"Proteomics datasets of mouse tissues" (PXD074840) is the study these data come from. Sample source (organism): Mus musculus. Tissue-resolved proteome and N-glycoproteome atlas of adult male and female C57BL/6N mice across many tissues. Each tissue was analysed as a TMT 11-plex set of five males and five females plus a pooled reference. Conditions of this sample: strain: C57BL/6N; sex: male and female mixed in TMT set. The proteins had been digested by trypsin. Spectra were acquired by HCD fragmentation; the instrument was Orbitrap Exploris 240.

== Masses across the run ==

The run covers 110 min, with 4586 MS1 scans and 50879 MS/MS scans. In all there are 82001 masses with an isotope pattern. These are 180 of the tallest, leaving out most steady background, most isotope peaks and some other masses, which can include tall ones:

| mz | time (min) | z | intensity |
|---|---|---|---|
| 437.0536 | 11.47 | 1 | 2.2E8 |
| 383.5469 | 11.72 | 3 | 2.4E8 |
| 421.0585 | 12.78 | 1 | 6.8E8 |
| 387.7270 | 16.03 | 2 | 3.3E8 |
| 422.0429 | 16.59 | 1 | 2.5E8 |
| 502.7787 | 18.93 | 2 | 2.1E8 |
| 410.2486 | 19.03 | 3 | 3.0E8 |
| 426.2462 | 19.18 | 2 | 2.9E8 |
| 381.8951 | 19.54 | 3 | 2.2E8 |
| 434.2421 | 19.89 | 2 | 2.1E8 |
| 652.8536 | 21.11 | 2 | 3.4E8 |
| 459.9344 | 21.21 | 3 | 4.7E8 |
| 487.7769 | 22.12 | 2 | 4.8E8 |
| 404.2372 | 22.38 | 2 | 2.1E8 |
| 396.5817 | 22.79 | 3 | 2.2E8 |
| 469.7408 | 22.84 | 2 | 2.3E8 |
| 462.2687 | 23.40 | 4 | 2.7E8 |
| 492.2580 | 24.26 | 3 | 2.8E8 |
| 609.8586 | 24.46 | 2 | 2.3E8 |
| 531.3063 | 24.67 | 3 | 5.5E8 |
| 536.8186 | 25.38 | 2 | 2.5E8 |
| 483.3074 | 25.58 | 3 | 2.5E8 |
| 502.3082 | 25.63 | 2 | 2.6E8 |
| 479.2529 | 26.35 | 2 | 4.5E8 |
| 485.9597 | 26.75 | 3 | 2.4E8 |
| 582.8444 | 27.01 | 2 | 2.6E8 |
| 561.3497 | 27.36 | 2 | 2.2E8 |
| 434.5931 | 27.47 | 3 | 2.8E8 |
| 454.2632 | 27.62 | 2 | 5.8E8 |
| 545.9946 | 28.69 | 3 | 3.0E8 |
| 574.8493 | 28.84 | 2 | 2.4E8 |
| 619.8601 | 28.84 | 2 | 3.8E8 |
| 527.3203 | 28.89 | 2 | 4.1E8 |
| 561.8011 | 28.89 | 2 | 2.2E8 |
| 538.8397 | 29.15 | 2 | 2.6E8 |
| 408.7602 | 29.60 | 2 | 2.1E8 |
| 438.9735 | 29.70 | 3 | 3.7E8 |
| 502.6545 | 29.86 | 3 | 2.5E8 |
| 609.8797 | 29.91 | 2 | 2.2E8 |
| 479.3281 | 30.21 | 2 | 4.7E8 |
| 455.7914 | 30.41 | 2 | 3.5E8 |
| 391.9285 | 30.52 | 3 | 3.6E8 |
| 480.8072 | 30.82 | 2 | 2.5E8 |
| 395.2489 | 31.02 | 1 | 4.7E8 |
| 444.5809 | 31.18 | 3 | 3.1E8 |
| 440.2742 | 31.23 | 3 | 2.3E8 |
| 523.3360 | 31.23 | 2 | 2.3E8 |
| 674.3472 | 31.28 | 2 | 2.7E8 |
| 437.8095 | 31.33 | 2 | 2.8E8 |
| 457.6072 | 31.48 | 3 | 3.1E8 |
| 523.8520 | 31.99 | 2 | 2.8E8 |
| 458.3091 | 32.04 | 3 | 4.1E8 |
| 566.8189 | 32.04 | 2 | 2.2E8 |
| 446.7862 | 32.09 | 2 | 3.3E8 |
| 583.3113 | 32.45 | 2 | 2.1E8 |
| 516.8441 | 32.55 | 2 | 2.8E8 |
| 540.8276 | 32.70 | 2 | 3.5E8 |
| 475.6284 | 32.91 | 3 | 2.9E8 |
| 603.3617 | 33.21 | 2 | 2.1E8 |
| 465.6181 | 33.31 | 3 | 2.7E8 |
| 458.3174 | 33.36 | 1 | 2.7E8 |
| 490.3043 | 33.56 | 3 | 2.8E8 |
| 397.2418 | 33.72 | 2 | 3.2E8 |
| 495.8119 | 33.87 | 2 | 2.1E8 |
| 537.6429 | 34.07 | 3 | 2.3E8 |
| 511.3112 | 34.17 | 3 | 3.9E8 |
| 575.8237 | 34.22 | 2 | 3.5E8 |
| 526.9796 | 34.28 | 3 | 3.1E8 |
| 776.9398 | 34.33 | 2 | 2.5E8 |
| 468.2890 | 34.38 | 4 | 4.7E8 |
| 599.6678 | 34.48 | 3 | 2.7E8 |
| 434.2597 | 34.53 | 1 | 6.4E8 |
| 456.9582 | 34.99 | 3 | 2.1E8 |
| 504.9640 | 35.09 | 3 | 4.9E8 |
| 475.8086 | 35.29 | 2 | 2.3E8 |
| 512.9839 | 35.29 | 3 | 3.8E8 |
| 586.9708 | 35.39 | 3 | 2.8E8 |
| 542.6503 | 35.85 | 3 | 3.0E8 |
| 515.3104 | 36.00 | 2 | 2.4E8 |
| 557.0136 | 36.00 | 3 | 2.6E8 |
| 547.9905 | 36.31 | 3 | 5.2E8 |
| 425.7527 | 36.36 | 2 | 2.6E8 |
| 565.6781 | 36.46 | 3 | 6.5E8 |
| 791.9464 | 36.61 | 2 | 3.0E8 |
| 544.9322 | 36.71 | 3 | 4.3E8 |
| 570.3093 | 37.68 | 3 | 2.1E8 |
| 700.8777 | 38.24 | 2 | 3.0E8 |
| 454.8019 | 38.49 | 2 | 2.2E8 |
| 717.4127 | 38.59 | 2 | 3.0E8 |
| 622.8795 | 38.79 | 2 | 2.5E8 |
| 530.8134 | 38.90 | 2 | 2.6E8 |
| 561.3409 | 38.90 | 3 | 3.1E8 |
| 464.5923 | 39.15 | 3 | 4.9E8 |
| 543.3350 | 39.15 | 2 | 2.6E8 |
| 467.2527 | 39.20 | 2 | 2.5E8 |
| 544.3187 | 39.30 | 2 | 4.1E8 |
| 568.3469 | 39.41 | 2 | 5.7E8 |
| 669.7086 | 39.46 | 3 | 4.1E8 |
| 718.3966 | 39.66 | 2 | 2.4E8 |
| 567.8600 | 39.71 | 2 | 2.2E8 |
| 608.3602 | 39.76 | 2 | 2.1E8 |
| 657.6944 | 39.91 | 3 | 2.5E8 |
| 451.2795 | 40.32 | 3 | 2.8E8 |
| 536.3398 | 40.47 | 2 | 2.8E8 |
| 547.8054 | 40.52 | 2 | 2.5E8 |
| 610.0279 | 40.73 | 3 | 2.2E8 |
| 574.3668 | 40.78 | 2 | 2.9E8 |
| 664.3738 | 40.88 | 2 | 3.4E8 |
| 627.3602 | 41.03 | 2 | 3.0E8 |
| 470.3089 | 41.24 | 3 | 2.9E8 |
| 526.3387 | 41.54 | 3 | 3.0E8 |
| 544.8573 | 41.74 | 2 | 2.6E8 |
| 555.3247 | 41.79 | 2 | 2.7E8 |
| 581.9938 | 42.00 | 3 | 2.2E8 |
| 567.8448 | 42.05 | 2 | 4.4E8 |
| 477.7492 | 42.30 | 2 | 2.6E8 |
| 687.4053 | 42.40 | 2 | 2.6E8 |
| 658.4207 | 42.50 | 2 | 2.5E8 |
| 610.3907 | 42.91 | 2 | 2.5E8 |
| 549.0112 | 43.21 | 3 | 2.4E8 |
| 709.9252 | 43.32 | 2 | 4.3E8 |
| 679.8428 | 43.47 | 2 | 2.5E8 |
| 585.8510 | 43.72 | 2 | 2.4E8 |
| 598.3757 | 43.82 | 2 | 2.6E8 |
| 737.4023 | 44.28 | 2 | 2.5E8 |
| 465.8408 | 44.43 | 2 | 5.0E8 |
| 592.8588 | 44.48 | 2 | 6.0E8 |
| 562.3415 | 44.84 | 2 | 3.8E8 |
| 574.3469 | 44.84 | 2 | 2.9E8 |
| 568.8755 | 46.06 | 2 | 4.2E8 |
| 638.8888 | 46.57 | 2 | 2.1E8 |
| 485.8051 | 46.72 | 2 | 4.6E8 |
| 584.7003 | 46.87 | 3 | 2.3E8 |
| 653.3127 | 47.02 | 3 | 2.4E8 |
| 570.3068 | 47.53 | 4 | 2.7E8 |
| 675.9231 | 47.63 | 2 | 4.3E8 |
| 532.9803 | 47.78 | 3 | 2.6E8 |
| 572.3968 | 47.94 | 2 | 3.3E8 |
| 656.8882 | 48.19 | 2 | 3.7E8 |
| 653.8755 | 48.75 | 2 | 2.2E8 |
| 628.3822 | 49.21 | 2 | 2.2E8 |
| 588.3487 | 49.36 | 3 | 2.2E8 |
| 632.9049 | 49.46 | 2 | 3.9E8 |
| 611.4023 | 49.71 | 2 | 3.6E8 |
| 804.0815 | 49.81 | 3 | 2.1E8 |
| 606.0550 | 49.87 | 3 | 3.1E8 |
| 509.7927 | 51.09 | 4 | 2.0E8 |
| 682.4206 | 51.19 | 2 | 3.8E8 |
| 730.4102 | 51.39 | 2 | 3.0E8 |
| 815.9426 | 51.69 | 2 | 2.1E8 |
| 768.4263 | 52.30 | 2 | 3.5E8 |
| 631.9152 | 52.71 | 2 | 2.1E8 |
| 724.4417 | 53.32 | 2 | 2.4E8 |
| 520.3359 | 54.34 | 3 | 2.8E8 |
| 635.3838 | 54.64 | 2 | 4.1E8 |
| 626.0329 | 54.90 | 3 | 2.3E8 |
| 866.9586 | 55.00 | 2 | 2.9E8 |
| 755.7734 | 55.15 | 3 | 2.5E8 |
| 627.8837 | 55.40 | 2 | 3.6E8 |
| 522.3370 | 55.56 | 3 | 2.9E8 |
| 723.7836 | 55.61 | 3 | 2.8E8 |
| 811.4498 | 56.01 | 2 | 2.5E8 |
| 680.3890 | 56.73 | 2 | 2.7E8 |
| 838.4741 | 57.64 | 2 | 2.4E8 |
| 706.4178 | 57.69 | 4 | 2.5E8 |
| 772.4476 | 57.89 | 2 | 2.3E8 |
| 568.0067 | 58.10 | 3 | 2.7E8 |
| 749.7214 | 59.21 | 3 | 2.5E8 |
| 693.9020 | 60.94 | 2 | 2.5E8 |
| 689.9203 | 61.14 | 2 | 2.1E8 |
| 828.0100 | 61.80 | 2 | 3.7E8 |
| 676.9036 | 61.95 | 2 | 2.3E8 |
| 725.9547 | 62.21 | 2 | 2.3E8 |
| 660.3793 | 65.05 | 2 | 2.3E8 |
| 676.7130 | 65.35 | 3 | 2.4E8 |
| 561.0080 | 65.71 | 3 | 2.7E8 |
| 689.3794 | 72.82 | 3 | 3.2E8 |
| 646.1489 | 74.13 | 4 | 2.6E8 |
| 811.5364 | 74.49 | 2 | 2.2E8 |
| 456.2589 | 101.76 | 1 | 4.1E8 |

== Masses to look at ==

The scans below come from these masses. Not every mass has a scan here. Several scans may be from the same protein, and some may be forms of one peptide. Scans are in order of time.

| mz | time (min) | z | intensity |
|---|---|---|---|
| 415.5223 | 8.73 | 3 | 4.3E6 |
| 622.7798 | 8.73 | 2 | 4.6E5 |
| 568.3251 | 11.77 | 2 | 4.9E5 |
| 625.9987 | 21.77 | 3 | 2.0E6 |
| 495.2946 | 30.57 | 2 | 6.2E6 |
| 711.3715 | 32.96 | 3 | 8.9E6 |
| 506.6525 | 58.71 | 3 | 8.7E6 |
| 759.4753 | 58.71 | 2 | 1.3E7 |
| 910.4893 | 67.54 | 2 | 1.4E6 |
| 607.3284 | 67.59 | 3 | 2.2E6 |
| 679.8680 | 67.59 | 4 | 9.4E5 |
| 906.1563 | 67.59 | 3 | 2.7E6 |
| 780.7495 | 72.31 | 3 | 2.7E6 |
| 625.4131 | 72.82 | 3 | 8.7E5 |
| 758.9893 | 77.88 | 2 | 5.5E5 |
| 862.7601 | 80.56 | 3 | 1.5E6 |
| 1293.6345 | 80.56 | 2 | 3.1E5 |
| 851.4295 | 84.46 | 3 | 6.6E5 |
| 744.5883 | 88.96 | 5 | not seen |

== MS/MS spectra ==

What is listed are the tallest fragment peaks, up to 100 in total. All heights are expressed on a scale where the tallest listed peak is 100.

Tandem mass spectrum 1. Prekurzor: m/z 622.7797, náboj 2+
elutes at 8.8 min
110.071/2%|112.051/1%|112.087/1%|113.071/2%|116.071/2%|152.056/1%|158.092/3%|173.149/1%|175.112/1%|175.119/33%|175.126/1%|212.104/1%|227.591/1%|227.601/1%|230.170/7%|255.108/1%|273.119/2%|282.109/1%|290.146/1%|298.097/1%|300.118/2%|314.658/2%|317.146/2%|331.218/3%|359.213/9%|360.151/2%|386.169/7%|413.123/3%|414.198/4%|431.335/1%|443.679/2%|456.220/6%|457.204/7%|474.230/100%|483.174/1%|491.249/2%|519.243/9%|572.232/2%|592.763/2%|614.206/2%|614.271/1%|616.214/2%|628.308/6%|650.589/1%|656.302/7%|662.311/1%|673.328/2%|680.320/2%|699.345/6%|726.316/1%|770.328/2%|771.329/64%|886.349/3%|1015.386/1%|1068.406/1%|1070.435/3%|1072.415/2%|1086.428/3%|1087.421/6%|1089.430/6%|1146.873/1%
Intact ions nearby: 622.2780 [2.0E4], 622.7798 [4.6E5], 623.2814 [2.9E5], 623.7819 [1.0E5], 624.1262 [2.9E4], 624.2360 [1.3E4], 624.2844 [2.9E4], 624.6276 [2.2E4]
Top candidate: [TMT6plex]-EC[Carbamidomethyl]HDPSDR
How sure: 0.99
From: Propionyl-CoA carboxylase beta chain, mitochondrial (Pccb, Q99MN9)
Annotated peaks: 175.119 y1, 290.146 y2, 474.230 y4, 726.316 y6, 886.349 y7, 443.679 y7^2+, 359.213 b1, 519.243 b2, 656.302 b3, 771.329 b4, 386.169 b4^2+, 1070.435 b7, 158.092 y1-NH3, 273.119 y2-NH3, 360.151 y3-NH3, 456.220 y4-H2O, 457.204 y4-NH3, 572.232 y5-NH3, 331.218 a1, 491.249 a2, 628.308 a3, 614.271 precursor-NH3^2+, 282.109 DPS-H2O internal, 298.097 C[Carbamidomethyl]H internal, 300.118 DPS internal, 413.123 C[Carbamidomethyl]HD internal, 110.071 H immonium, 112.087 R-NH3 immonium, 230.170 tag ion

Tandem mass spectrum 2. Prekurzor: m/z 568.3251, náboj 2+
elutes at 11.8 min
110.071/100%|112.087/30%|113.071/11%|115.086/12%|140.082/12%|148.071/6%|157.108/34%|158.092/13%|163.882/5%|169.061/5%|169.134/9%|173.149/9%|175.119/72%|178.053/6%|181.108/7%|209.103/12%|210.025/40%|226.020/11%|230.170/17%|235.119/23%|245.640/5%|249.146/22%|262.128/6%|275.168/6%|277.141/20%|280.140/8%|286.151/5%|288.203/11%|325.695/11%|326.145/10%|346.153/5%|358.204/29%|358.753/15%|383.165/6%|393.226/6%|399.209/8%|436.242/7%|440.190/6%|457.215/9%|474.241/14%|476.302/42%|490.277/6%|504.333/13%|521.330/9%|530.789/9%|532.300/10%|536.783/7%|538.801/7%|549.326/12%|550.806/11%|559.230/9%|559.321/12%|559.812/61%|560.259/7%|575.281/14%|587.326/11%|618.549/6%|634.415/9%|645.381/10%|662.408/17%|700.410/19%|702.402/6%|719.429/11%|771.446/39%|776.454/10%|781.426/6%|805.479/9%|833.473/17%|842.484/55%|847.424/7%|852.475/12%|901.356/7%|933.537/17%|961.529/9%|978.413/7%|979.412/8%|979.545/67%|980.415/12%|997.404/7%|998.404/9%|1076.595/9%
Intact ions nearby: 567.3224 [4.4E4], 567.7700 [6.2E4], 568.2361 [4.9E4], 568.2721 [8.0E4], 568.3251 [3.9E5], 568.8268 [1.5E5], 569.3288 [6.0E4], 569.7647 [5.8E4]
Top candidate: RHAALLGGGQR
How sure: 0.99
From: Propionyl-CoA carboxylase beta chain, mitochondrial (Pccb, Q99MN9)
Annotated peaks: 175.119 y1, 474.241 y5, 587.326 y6, 700.410 y7, 771.446 y8, 842.484 y9, 979.545 y10, 490.277 y10^2+, 436.242 b4, 549.326 b5, 275.168 b5^2+, 662.408 b6, 719.429 b7, 776.454 b8, 833.473 b9, 961.529 b10, 157.108 y1-H2O, 158.092 y1-NH3, 286.151 y2-NH3, 399.209 y4-H2O, 457.215 y5-NH3, 277.141 b2-NH3, 532.300 b5-NH3, 645.381 b6-NH3, 702.402 b7-NH3, 521.330 a5, 634.415 a6, 805.479 a9, 933.537 a10, 559.321 precursor-H2O^2+, 559.812 precursor-NH3^2+, 181.108 HA-CO internal, 209.103 HA internal, 280.140 HAA internal, 393.226 HAAL internal, 110.071 H immonium, 112.087 R-NH3 immonium

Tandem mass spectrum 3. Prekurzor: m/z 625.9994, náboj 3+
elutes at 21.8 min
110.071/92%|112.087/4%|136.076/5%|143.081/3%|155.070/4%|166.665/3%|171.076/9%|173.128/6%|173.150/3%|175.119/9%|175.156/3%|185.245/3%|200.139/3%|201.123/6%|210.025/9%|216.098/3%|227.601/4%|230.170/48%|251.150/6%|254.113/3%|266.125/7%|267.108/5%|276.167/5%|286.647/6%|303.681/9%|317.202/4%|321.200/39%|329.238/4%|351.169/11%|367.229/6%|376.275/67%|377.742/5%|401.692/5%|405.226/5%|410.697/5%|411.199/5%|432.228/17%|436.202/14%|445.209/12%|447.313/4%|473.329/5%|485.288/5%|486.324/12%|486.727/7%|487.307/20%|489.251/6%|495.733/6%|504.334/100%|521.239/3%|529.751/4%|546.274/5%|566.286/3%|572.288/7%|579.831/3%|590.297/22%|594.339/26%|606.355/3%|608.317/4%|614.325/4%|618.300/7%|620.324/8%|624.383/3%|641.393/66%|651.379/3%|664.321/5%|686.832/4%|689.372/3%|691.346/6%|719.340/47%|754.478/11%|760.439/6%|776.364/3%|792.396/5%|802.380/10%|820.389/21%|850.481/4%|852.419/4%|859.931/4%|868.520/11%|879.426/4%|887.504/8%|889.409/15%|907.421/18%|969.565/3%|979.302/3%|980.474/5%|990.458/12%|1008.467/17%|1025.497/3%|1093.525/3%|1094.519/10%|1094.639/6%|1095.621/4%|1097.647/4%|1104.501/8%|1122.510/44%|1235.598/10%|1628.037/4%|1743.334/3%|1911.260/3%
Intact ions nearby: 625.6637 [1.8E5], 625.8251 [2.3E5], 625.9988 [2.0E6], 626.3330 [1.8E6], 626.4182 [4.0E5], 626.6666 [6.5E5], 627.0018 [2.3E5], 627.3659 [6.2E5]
Top candidate: [TMT6plex]-SDGTETSTNLHQK[TMT6plex]
How sure: 0.99
From: Prolyl endopeptidase (Prep, Q9QUR6)
Annotated peaks: 376.275 y1, 504.334 y2, 641.393 y3, 321.200 y3^2+, 754.478 y4, 377.742 y4^2+, 868.520 y5, 969.565 y6, 485.288 y6^2+, 317.202 b1, 432.228 b2, 489.251 b3, 590.297 b4, 719.340 b5, 820.389 b6, 907.421 b7, 1008.467 b8, 1122.510 b9, 1235.598 b10, 686.832 b11^2+, 486.324 y2-H2O, 487.307 y2-NH3, 572.288 b4-H2O, 802.380 b6-H2O, 889.409 b7-H2O, 990.458 b8-H2O, 1104.501 b9-H2O, 691.346 a5, 792.396 a6, 879.426 a7, 980.474 a8, 1094.519 a9, 620.324 precursor-NH3^3+, 216.098 TN internal, 251.150 LH internal, 266.125 HQ internal, 110.071 H immonium, 230.170 tag ion

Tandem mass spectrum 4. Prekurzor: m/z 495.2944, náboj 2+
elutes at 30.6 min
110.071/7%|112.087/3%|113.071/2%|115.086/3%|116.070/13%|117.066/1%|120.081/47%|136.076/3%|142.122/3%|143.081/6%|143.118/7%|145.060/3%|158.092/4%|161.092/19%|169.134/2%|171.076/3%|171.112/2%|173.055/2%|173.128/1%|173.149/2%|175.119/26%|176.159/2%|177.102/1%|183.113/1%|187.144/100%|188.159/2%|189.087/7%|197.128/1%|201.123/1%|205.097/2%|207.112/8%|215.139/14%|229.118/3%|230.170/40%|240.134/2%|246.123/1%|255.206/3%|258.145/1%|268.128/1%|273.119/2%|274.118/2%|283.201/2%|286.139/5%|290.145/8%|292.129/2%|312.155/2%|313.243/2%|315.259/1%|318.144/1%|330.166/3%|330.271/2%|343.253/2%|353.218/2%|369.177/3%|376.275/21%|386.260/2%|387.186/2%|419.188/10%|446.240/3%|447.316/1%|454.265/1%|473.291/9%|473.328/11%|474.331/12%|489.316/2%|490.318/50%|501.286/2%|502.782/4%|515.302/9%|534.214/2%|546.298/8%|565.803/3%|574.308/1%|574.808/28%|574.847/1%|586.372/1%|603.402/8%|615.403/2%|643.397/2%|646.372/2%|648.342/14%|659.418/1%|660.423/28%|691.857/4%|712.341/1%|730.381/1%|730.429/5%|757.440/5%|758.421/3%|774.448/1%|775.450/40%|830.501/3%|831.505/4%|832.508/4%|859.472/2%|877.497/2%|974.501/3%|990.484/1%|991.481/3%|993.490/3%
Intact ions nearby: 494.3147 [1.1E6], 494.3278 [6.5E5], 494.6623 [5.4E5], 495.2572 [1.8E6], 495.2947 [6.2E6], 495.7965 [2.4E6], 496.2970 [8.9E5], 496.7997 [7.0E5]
Top candidate: TLDGLNK[TMT6plex]
How sure: 0.98
From: Aldo-keto reductase family 1 member C13 (Akr1c13, Q8VC28)
Annotated peaks: 376.275 y1, 490.318 y2, 603.402 y3, 660.423 y4, 775.450 y5, 215.139 b2, 330.166 b3, 387.186 b4, 473.291 y2-NH3, 586.372 y3-NH3, 643.397 y4-NH3, 757.440 y5-H2O, 758.421 y5-NH3, 197.128 b2-H2O, 312.155 b3-H2O, 369.177 b4-H2O, 187.144 a2, 143.118 GL-CO internal, 145.060 DG-CO internal, 171.112 GL internal, 173.055 DG internal, 201.123 LD-CO internal, 229.118 LD internal, 286.139 LDG internal, 230.170 tag ion

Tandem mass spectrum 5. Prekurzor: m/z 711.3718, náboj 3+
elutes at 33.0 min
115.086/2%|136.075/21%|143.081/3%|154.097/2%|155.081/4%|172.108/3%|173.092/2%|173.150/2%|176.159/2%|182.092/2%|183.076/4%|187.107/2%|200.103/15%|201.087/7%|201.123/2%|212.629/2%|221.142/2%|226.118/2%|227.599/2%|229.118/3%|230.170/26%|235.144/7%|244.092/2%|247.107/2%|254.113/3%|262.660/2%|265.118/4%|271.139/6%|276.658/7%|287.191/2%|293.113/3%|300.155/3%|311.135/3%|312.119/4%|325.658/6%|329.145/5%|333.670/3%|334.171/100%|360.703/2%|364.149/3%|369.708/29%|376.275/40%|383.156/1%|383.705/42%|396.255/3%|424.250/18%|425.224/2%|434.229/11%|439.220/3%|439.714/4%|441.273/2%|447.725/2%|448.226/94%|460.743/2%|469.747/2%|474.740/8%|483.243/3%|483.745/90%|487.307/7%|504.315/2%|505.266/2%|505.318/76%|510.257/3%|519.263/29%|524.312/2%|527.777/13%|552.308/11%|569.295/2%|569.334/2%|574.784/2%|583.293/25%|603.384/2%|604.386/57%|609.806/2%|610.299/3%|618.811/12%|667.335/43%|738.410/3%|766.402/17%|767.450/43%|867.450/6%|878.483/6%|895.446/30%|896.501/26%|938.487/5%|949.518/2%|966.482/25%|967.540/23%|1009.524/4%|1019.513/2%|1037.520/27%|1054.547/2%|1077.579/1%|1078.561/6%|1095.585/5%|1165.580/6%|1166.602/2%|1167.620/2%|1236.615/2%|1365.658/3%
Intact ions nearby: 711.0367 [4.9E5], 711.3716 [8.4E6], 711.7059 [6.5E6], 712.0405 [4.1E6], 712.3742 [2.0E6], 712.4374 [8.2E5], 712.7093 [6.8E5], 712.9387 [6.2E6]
Top candidate: [TMT6plex]-GHQDVEAAQAEYVEK[TMT6plex]
How sure: 0.99
From: Propionyl-CoA carboxylase beta chain, mitochondrial (Pccb, Q99MN9)
Annotated peaks: 376.275 y1, 505.318 y2, 604.386 y3, 767.450 y4, 1095.585 y7, 287.191 b1, 424.250 b2, 212.629 b2^2+, 552.308 b3, 276.658 b3^2+, 667.335 b4, 334.171 b4^2+, 766.402 b5, 383.705 b5^2+, 895.446 b6, 448.226 b6^2+, 966.482 b7, 483.745 b7^2+, 1037.520 b8, 519.263 b8^2+, 1165.580 b9, 583.293 b9^2+, 1236.615 b10, 618.811 b10^2+, 1365.658 b11, 487.307 y2-H2O, 878.483 y5-H2O, 949.518 y6-H2O, 1077.579 y7-H2O, 1078.561 y7-NH3, 325.658 b4-NH3^2+, 439.220 b6-H2O^2+, 439.714 b6-NH3^2+, 474.740 b7-H2O^2+, 1019.513 b8-H2O, 510.257 b8-H2O^2+, 574.784 b9-NH3^2+, 609.806 b10-H2O^2+, 610.299 b10-NH3^2+, 396.255 a2, 524.312 a3, 738.410 a5, 867.450 a6, 938.487 a7, 1009.524 a8, 115.086 AA-CO internal, 143.081 AA internal, 172.108 AQ-CO internal, 173.092 EA-CO internal, 183.076 EA-H2O internal, 200.103 AQ internal, 201.087 EA internal, 201.123 VE-CO internal, 229.118 VE internal, 244.092 QD internal, 265.118 EY-CO internal, 271.139 AAQ internal, 293.113 EY internal, 300.155 VEA internal, 311.135 QAE-H2O internal, 329.145 QAE internal, 364.149 AEY internal, 136.075 Y immonium, 230.170 tag ion

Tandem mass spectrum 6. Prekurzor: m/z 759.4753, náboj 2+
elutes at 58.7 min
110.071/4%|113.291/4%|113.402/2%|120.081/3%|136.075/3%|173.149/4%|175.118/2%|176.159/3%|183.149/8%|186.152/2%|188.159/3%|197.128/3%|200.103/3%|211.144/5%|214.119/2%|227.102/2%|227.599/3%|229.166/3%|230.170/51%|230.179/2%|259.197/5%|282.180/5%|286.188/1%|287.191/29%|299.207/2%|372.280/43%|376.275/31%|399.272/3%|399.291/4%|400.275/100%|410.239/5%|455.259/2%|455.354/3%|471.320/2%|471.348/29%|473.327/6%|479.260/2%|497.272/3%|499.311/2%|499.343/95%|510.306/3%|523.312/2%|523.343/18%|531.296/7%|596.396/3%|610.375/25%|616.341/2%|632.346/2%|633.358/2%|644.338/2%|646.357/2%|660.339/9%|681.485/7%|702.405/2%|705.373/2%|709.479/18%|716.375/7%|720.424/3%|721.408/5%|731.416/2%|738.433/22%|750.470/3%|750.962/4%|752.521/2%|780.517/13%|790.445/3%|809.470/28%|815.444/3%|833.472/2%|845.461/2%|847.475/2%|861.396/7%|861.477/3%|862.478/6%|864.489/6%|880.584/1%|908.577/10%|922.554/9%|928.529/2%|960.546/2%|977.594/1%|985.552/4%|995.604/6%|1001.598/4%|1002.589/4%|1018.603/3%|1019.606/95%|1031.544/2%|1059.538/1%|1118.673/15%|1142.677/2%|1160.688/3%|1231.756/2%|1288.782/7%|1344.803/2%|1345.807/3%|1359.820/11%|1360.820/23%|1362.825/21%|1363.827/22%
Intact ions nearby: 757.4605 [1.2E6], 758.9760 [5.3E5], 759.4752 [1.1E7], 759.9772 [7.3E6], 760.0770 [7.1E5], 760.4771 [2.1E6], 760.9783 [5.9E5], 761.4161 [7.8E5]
Top candidate: [TMT6plex]-GIVPLAQSFK[TMT6plex]
How sure: 0.99
From: Aldo-keto reductase family 1 member C13 (Akr1c13, Q8VC28)
Annotated peaks: 376.275 y1, 523.343 y2, 610.375 y3, 738.433 y4, 809.470 y5, 922.554 y6, 1019.606 y7, 510.306 y7^2+, 1118.673 y8, 1231.756 y9, 287.191 b1, 400.275 b2, 499.343 b3, 596.396 b4, 709.479 b5, 780.517 b6, 908.577 b7, 995.604 b8, 1142.677 b9, 720.424 y4-H2O, 721.408 y4-NH3, 1001.598 y7-H2O, 1002.589 y7-NH3, 977.594 b8-H2O, 259.197 a1, 372.280 a2, 471.348 a3, 681.485 a5, 752.521 a6, 880.584 a7, 750.470 precursor-H2O^2+, 750.962 precursor-NH3^2+, 183.149 PL-CO internal, 197.128 VP internal, 200.103 AQ internal, 211.144 PL internal, 282.180 PLA internal, 410.239 PLAQ internal, 497.272 PLAQS internal, 644.338 PLAQSF internal, 120.081 F immonium, 230.170 tag ion
Likely also present: [TMT6plex]-GSEVNVIGIGTSVVTC[Carbamidomethyl]PK[TMT6plex] (3+, m/z 759.10): 473.327 y2, 633.358 y3, 716.375 b5, 815.444 b6, 833.472 y5, 928.529 b7, 985.552 b8

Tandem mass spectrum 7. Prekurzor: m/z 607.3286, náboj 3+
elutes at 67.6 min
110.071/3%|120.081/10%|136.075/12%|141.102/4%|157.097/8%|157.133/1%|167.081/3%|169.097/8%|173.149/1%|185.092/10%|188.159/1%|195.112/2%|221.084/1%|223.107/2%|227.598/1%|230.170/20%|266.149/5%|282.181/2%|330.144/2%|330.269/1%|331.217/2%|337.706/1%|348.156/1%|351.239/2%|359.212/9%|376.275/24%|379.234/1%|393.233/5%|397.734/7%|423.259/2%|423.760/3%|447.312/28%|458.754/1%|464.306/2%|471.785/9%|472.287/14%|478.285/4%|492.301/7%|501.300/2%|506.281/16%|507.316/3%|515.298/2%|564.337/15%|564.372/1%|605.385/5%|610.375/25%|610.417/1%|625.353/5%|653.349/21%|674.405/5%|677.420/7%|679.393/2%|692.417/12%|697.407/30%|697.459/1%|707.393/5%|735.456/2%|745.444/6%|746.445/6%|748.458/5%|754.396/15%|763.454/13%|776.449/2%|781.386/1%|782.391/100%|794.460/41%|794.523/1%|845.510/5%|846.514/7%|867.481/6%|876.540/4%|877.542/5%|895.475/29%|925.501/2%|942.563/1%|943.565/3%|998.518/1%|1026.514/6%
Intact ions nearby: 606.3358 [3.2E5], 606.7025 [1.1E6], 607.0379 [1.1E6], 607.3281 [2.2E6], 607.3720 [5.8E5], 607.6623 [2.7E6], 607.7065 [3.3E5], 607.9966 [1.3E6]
Top candidate: [TMT6plex]-EFFEIMPSYAK[TMT6plex]
How sure: 0.99
From: Propionyl-CoA carboxylase beta chain, mitochondrial (Pccb, Q99MN9)
Annotated peaks: 376.275 y1, 447.312 y2, 610.375 y3, 697.407 y4, 794.460 y5, 397.734 y5^2+, 925.501 y6, 359.212 b1, 506.281 b2, 653.349 b3, 782.391 b4, 895.475 b5, 1026.514 b6, 679.393 y4-H2O, 776.449 y5-H2O, 331.217 a1, 478.285 a2, 625.353 a3, 754.396 a4, 867.481 a5, 998.518 a6, 157.097 PS-CO internal, 167.081 PS-H2O internal, 185.092 PS internal, 330.144 PSY-H2O internal, 348.156 PSY internal, 120.081 F immonium, 136.075 Y immonium, 230.170 tag ion
Likely also present: [TMT6plex]-YVISAIPPALGMK[TMT6plex] (3+, m/z 606.70): 492.301 b2, 507.316 y2, 564.337 y3, 605.385 b3, 677.420 y4, 692.417 b4, 748.458 y5, 763.454 b5, 845.510 y6, 876.540 b6, 942.563 y7

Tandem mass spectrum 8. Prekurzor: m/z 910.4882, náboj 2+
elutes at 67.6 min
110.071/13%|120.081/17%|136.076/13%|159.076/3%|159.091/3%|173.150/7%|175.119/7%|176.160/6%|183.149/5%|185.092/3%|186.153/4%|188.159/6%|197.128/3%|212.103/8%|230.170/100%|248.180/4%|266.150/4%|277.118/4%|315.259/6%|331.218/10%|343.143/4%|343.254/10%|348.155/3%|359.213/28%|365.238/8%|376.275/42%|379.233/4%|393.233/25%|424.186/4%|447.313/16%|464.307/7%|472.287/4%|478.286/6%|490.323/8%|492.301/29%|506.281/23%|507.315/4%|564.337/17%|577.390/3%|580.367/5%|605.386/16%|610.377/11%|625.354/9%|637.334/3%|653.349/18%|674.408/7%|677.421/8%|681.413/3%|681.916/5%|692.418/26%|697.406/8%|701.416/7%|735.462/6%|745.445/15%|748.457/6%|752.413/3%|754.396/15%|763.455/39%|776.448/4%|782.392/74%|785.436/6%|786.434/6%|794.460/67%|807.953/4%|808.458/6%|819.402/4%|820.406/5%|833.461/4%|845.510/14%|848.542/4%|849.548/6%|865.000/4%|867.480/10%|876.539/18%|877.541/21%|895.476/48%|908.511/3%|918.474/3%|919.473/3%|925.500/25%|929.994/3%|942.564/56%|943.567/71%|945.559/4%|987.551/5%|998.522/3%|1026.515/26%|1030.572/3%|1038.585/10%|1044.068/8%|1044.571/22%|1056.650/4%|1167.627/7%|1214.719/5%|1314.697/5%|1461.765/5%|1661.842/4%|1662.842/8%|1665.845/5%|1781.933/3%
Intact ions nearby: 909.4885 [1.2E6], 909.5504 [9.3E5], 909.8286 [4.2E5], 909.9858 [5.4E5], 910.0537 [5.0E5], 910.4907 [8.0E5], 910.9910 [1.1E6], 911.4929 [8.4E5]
The same neutral mass as scan 7, in a different charge state and at about the same time. Shared peaks include that scan's b5, b6, y1, y2, y3, y4, y5 and y6.
Top candidate: [TMT6plex]-EFFEIMPSYAK[TMT6plex]
How sure: 0.99
From: Propionyl-CoA carboxylase beta chain, mitochondrial (Pccb, Q99MN9)
Annotated peaks: 376.275 y1, 447.313 y2, 610.377 y3, 697.406 y4, 794.460 y5, 925.500 y6, 1038.585 y7, 1167.627 y8, 1314.697 y9, 1461.765 y10, 359.213 b1, 506.281 b2, 653.349 b3, 782.392 b4, 895.476 b5, 1026.515 b6, 776.448 y5-H2O, 331.218 a1, 478.286 a2, 625.354 a3, 754.396 a4, 867.480 a5, 998.522 a6, 348.155 PSY internal, 424.186 FFE internal, 120.081 F immonium, 136.076 Y immonium, 230.170 tag ion

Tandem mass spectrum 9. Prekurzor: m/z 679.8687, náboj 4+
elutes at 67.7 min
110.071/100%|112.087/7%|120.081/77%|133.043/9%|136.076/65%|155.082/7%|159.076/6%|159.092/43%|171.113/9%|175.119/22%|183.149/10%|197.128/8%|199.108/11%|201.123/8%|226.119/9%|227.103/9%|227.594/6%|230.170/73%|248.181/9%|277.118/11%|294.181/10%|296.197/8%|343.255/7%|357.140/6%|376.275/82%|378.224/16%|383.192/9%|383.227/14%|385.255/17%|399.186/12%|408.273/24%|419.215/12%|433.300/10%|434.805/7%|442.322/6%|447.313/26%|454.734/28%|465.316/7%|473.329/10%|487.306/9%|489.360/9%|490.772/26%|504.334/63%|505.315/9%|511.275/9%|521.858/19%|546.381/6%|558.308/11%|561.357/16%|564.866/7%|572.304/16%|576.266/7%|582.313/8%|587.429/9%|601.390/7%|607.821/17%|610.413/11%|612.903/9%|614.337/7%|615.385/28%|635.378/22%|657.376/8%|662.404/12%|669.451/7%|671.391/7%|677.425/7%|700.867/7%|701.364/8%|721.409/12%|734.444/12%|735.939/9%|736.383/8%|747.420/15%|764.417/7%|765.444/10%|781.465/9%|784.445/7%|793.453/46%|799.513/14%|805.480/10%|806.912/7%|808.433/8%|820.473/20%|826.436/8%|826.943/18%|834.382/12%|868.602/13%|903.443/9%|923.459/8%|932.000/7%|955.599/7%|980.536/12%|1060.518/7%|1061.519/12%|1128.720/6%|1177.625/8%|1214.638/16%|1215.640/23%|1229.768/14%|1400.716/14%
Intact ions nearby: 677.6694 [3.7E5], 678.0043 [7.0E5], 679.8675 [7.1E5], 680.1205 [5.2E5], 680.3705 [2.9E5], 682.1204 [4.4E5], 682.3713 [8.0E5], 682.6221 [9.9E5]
Top candidate: [TMT6plex]-HLLGDTNYAWPTAEIAVMGAK[TMT6plex]
How sure: 0.99
From: Propionyl-CoA carboxylase beta chain, mitochondrial (Pccb, Q99MN9)
Annotated peaks: 376.275 y1, 447.313 y2, 504.334 y3, 635.378 y4, 734.444 y5, 805.480 y6, 765.444 b5, 383.227 b5^2+, 980.536 b7, 490.772 b7^2+, 572.304 b8^2+, 1214.638 b9, 607.821 b9^2+, 1400.716 b10, 700.867 b10^2+, 487.306 y3-NH3, 399.186 PTAE internal, 110.071 H immonium, 136.076 Y immonium, 159.092 W immonium, 230.170 tag ion, 701.364 b10^2+ isotope, 1215.640 b9 isotope
Likely also present: [TMT6plex]-YTLNVLEDLGEGQK[TMT6plex] (3+, m/z 679.71): 561.357 y3, 721.409 b4, 747.420 y5, 820.473 b5, 1177.625 b8

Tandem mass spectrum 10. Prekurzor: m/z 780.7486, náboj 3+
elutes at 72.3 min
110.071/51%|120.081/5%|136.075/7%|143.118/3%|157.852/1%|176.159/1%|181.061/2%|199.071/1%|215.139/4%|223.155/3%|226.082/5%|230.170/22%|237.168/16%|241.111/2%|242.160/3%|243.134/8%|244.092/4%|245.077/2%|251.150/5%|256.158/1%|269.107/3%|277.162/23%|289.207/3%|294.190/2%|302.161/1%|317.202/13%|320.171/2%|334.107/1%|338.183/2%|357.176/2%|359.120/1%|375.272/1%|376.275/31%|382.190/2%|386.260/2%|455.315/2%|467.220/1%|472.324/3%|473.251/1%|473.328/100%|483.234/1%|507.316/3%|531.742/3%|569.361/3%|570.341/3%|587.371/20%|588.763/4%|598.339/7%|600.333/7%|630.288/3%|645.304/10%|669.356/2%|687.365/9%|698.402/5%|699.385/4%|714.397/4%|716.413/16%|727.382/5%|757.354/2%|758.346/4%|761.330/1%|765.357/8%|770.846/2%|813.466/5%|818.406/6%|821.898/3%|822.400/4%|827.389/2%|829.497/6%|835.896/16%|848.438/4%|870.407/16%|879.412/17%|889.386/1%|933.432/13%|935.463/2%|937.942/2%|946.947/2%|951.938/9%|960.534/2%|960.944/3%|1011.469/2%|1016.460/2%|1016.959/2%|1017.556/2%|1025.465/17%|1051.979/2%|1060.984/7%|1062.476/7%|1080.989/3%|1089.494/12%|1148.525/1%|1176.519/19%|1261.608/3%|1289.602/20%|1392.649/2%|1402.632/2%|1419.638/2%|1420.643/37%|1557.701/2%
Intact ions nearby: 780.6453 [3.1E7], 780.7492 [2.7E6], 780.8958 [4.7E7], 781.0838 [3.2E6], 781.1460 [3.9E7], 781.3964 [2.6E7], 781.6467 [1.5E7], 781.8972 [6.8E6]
Top candidate: [TMT6plex]-ENLQVFGFQLSPEDMK[TMT6plex]
How sure: 0.90
From: Aldo-keto reductase family 1 member C13 (Akr1c13, Q8VC28)
Annotated peaks: 376.275 y1, 507.316 y2, 848.438 y5, 935.463 y6, 473.251 b2, 714.397 b4, 813.466 b5, 960.534 b6, 1017.556 b7, 120.081 F immonium, 230.170 tag ion
Likely also present: [TMT6plex]-SPWSMDENLMHISYEAGILENPK[TMT6plex] (4+, m/z 780.64): 473.328 y2, 587.371 y3, 600.333 b3, 687.365 b4, 716.413 y4, 818.406 b5, 829.497 y5, 933.432 b6, 1062.476 b7, 1176.519 b8, 1289.602 b9, 1420.643 b10, 1557.701 b11

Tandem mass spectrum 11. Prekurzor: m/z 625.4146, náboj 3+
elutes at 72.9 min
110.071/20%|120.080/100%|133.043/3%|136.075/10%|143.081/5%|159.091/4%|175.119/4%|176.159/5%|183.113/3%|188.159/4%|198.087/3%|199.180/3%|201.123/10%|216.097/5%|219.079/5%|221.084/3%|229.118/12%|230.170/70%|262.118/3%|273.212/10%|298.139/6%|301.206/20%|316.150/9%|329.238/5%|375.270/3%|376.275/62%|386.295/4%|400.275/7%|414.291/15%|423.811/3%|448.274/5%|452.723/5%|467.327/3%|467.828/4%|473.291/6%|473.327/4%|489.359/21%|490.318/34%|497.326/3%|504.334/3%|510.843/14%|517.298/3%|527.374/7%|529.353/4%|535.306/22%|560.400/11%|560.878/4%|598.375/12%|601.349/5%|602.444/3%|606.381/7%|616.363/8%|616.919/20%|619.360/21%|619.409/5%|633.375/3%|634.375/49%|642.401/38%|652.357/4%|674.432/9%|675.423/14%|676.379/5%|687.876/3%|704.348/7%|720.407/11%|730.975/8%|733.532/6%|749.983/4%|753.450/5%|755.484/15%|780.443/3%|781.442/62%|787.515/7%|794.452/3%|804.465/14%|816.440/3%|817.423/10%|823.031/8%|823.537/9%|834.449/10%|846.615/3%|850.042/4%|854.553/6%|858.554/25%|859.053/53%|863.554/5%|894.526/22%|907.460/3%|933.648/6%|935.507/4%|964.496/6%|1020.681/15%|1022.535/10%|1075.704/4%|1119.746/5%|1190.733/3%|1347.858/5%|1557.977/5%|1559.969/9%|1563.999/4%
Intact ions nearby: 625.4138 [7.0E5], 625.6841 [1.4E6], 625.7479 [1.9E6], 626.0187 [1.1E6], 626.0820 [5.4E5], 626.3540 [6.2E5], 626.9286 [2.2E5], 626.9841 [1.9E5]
Top candidate: [TMT6plex]-ALIDIVSSLK[TMT6plex]K[TMT6plex]
How sure: 0.99
From: Acyl-CoA 6-desaturase (Fads2, Q9Z0R9)
Annotated peaks: 376.275 y1, 733.532 y2, 846.615 y3, 423.811 y3^2+, 933.648 y4, 467.327 y4^2+, 1020.681 y5, 510.843 y5^2+, 1119.746 y6, 616.919 y7^2+, 1347.858 y8, 674.432 y8^2+, 730.975 y9^2+, 787.515 y10^2+, 301.206 b1, 414.291 b2, 527.374 b3, 642.401 b4, 755.484 b5, 854.553 b6, 749.983 b10^2+, 273.212 a1, 386.295 a2, 619.409 precursor-H2O^3+, 230.170 tag ion
Likely also present: [TMT6plex]-AFSVFLFNTENK[TMT6plex] (3+, m/z 625.68): 448.274 b2, 490.318 y2, 535.306 b3, 619.360 y3, 634.375 b4, 720.407 y4, 781.442 b5, 834.449 y5, 894.526 b6

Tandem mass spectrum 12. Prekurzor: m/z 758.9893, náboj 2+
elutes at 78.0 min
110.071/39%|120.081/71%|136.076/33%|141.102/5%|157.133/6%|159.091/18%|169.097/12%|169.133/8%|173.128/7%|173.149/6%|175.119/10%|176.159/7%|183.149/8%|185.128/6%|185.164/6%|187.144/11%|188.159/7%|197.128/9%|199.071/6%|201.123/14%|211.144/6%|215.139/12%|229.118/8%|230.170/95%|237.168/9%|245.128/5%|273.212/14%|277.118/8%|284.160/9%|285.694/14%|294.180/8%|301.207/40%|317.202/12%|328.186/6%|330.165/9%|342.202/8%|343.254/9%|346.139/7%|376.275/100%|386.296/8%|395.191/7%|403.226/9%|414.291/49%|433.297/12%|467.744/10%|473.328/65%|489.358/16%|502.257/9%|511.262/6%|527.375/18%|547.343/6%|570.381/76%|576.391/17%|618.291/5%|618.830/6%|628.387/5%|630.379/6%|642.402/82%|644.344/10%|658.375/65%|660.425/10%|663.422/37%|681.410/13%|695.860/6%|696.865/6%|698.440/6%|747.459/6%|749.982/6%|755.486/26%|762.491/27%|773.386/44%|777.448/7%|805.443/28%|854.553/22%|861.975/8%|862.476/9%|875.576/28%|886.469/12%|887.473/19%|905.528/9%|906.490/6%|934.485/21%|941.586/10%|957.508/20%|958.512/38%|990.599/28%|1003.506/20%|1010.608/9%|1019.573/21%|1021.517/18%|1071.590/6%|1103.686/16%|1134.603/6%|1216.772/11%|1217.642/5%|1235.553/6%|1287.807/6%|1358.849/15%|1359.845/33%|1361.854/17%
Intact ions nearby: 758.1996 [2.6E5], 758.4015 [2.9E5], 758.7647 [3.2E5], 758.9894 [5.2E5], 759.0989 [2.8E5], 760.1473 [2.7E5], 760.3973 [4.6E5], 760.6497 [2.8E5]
Relative to scan 11, the neutral mass is about 357.26 Da lighter. Shared peaks include that scan's b1, b2, b3, b4, b5, b6 and y1. Shifted by that mass: scan 11's y3 to 489.358 (y2 here), y4 to 576.391 (y3 here), y5 to 663.422 (y4 here), y6 to 762.491 (y5 here), y8 to 990.599 (y7 here).
Top candidate: [TMT6plex]-ALIDIVSSLK[TMT6plex]
How sure: 0.99
From: Acyl-CoA 6-desaturase (Fads2, Q9Z0R9)
Annotated peaks: 376.275 y1, 489.358 y2, 576.391 y3, 663.422 y4, 762.491 y5, 875.576 y6, 990.599 y7, 1103.686 y8, 1216.772 y9, 301.207 b1, 414.291 b2, 527.375 b3, 642.402 b4, 755.486 b5, 854.553 b6, 941.586 b7, 1010.608 b8-H2O, 273.212 a1, 386.296 a2, 749.982 precursor-H2O^2+, 328.186 DIV internal, 342.202 LID internal, 230.170 tag ion
Likely also present: [TMT6plex]-SPPFFESLTLDLQPPK[TMT6plex] (3+, m/z 758.76): 473.328 y2, 570.381 y3, 658.375 b4, 698.440 y4, 805.443 b5, 934.485 b6, 1021.517 b7, 1134.603 b8

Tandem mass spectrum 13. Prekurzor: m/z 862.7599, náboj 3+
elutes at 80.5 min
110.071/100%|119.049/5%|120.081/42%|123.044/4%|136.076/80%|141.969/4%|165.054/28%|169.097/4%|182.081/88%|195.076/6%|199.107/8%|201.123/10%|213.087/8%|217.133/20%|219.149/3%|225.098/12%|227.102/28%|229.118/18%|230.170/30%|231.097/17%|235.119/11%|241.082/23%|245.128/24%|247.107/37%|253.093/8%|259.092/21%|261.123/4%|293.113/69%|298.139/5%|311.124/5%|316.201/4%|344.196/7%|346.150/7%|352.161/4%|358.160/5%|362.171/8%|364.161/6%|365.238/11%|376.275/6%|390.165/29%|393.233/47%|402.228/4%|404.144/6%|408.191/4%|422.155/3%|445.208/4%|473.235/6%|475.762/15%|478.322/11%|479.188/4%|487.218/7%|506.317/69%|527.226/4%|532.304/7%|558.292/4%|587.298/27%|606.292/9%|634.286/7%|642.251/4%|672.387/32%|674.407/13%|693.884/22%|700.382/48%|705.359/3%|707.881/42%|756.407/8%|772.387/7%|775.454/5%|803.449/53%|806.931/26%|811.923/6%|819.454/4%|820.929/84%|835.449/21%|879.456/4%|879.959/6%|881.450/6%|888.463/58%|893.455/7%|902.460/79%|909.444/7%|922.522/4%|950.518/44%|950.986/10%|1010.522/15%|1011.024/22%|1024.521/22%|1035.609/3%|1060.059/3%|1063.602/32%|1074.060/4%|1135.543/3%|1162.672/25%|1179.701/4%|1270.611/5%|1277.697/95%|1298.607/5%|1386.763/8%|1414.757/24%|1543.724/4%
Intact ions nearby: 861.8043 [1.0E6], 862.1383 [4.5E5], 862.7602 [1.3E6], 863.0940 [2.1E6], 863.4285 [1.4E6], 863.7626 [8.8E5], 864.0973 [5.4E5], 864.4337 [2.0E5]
Top candidate: [TMT6plex]-YLPAEFLVDHPEYPFVEEY
How sure: 0.99
From: Aldo-keto reductase family 1 member C13 (Akr1c13, Q8VC28)
Annotated peaks: 182.081 y1, 311.124 y2, 393.233 b1, 506.317 b2, 674.407 b4, 803.449 b5, 950.518 b6, 1063.602 b7, 1162.672 b8, 1277.697 b9, 1414.757 b10, 707.881 b10^2+, 756.407 b11^2+, 820.929 b12^2+, 902.460 b13^2+, 950.986 b14^2+, 1024.521 b15^2+, 1074.060 b16^2+, 293.113 y2-H2O, 422.155 y3-H2O, 811.923 b12-H2O^2+, 893.455 b13-H2O^2+, 365.238 a1, 478.322 a2, 775.454 a5, 922.522 a6, 1035.609 a7, 1386.763 a10, 169.097 PA internal, 199.107 PE-CO internal, 201.123 VE-CO internal, 217.133 PF-CO internal, 225.098 DH-CO internal, 227.102 PE internal, 229.118 VE internal, 231.097 EE-CO internal, 235.119 HP internal, 241.082 EE-H2O internal, 245.128 PF internal, 253.093 DH internal, 259.092 EE internal, 261.123 YP internal, 298.139 PAE internal, 344.196 PFV internal, 346.150 HPE-H2O internal, 352.161 VDH internal, 358.160 VEE internal, 364.161 HPE internal, 390.165 PEY internal, 408.191 YPF internal, 445.208 PAEF internal, 479.188 DHPE internal, 487.218 PEYP internal, 527.226 HPEY internal, 558.292 PAEFL internal, 634.286 PEYPF internal, 110.071 H immonium, 120.081 F immonium, 136.076 Y immonium, 230.170 tag ion

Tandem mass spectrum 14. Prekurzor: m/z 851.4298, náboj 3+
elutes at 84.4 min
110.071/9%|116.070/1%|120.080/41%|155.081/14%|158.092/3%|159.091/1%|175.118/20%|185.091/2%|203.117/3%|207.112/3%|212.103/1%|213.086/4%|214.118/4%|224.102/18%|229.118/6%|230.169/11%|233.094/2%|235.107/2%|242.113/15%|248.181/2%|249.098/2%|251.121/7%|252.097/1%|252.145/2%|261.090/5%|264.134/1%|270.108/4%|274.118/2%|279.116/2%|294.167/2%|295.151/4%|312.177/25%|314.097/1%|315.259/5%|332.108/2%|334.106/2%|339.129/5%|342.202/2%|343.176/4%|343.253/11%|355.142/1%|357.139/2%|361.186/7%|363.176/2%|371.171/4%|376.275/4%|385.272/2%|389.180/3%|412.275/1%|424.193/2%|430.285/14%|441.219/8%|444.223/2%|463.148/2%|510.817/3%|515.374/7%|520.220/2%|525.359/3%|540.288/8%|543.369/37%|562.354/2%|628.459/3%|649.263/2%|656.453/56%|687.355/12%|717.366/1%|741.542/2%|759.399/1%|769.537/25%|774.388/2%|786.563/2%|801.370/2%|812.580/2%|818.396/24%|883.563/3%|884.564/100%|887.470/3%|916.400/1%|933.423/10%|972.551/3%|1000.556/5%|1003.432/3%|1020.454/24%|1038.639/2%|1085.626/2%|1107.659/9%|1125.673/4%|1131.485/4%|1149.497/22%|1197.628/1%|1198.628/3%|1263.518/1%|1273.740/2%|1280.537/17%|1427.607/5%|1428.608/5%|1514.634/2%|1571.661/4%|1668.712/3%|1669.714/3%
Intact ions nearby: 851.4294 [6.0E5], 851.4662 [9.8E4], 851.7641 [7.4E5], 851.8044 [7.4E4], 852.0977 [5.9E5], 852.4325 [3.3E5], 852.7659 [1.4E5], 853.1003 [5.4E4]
Top candidate: [TMT6plex]-ISLLLDPGSFMESDMFVEHR
How sure: 0.99
From: Propionyl-CoA carboxylase beta chain, mitochondrial (Pccb, Q99MN9)
Annotated peaks: 175.118 y1, 312.177 y2, 441.219 y3, 540.288 y4, 687.355 y5, 818.396 y6, 933.423 y7, 1020.454 y8, 1149.497 y9, 1280.537 y10, 1427.607 y11, 1514.634 y12, 1571.661 y13, 1668.712 y14, 343.253 b1, 430.285 b2, 543.369 b3, 656.453 b4, 769.537 b5, 884.564 b6, 1038.639 b8, 1125.673 b9, 158.092 y1-NH3, 294.167 y2-H2O, 295.151 y2-NH3, 424.193 y3-NH3, 801.370 y6-NH3, 916.400 y7-NH3, 1003.432 y8-NH3, 1131.485 y9-H2O, 1263.518 y10-NH3, 412.275 b2-H2O, 525.359 b3-H2O, 1107.659 b9-H2O, 315.259 a1, 515.374 a3, 628.459 a4, 741.542 a5, 155.081 PG internal, 185.091 DP-CO internal, 207.112 SF-CO internal, 213.086 DP internal, 224.102 PGS-H2O internal, 229.118 LD internal, 233.094 ME-CO internal, 235.107 SF internal, 242.113 PGS internal, 251.121 FM-CO internal, 261.090 ME internal, 270.108 DPG internal, 279.116 FM internal, 314.097 ESD-H2O internal, 332.108 ESD internal, 334.106 SDM internal, 342.202 LLD internal, 357.139 DPGS internal, 389.180 PGSF internal, 463.148 MESD internal, 520.220 PGSFM internal, 649.263 PGSFME internal, 110.071 H immonium, 120.080 F immonium, 230.169 tag ion, 1428.608 y11 isotope, 1669.714 y14 isotope

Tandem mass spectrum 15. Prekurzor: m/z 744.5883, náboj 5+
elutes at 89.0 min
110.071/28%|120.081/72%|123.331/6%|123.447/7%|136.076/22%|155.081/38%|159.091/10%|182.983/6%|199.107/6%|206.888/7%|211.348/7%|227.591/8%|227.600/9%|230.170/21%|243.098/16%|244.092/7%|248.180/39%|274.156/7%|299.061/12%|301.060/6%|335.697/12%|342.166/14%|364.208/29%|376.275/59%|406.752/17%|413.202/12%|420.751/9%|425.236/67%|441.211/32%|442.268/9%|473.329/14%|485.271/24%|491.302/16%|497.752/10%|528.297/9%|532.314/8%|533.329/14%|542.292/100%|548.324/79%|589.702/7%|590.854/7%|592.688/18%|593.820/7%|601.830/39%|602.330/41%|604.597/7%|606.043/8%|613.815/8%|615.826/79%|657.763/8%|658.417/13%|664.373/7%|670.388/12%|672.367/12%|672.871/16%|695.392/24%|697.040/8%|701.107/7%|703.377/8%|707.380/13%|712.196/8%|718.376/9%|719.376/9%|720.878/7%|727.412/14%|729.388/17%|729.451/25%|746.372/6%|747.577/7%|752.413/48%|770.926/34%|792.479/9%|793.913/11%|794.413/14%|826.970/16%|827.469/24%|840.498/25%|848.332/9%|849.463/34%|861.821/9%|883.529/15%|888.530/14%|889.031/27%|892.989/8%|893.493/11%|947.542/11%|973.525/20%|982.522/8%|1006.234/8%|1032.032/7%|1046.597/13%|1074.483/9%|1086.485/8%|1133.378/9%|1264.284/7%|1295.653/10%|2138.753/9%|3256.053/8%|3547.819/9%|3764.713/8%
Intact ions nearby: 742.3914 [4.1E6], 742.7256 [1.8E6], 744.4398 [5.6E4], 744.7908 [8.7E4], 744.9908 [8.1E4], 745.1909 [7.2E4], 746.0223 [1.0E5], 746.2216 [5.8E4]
Top candidate: unassigned

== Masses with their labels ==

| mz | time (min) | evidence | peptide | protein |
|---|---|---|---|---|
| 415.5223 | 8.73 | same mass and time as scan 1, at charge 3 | [TMT6plex]-EC[Carbamidomethyl]HDPSDR | Pccb |
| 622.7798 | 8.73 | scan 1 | [TMT6plex]-EC[Carbamidomethyl]HDPSDR | Pccb |
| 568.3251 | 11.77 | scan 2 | RHAALLGGGQR | Pccb |
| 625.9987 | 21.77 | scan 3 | [TMT6plex]-SDGTETSTNLHQK[TMT6plex] | Prep |
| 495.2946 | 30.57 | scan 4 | TLDGLNK[TMT6plex] | Akr1c13 |
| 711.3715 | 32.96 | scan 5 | [TMT6plex]-GHQDVEAAQAEYVEK[TMT6plex] | Pccb |
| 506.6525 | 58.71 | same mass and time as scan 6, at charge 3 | [TMT6plex]-GIVPLAQSFK[TMT6plex] | Akr1c13 |
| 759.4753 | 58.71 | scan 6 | [TMT6plex]-GIVPLAQSFK[TMT6plex] | Akr1c13 |
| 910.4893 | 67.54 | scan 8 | [TMT6plex]-EFFEIMPSYAK[TMT6plex] | Pccb |
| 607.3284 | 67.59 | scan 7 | [TMT6plex]-EFFEIMPSYAK[TMT6plex] | Pccb |
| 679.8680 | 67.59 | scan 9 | [TMT6plex]-HLLGDTNYAWPTAEIAVMGAK[TMT6plex] | Pccb |
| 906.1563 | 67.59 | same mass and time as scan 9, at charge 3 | [TMT6plex]-HLLGDTNYAWPTAEIAVMGAK[TMT6plex] | Pccb |
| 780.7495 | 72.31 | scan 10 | [TMT6plex]-ENLQVFGFQLSPEDMK[TMT6plex] | Akr1c13 |
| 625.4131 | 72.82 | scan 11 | [TMT6plex]-ALIDIVSSLK[TMT6plex]K[TMT6plex] | Fads2 |
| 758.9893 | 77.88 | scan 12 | [TMT6plex]-ALIDIVSSLK[TMT6plex] | Fads2 |
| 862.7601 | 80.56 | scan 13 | [TMT6plex]-YLPAEFLVDHPEYPFVEEY | Akr1c13 |
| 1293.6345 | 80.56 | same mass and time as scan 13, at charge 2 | [TMT6plex]-YLPAEFLVDHPEYPFVEEY | Akr1c13 |
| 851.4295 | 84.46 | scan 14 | [TMT6plex]-ISLLLDPGSFMESDMFVEHR | Pccb |
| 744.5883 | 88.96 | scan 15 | unlabelled | - |

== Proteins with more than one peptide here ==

- Scans 1, 2, 5, 7, 8, 9 and 14: 6 peptides of Propionyl-CoA carboxylase beta chain, mitochondrial (Pccb, Q99MN9). These scans cover residues 45-55, 72-91, 292-299, 330-340, 448-468 and 477-491 of its 541 residues.
- Scans 4, 6, 10 and 13: 4 peptides of Aldo-keto reductase family 1 member C13 (Akr1c13, Q8VC28). These scans cover residues 264-273, 279-301 and 305-323 of its 323 residues.
- Scans 11 and 12: 2 peptides of Acyl-CoA 6-desaturase (Fads2, Q9Z0R9). These scans cover residues 422-432 of its 444 residues.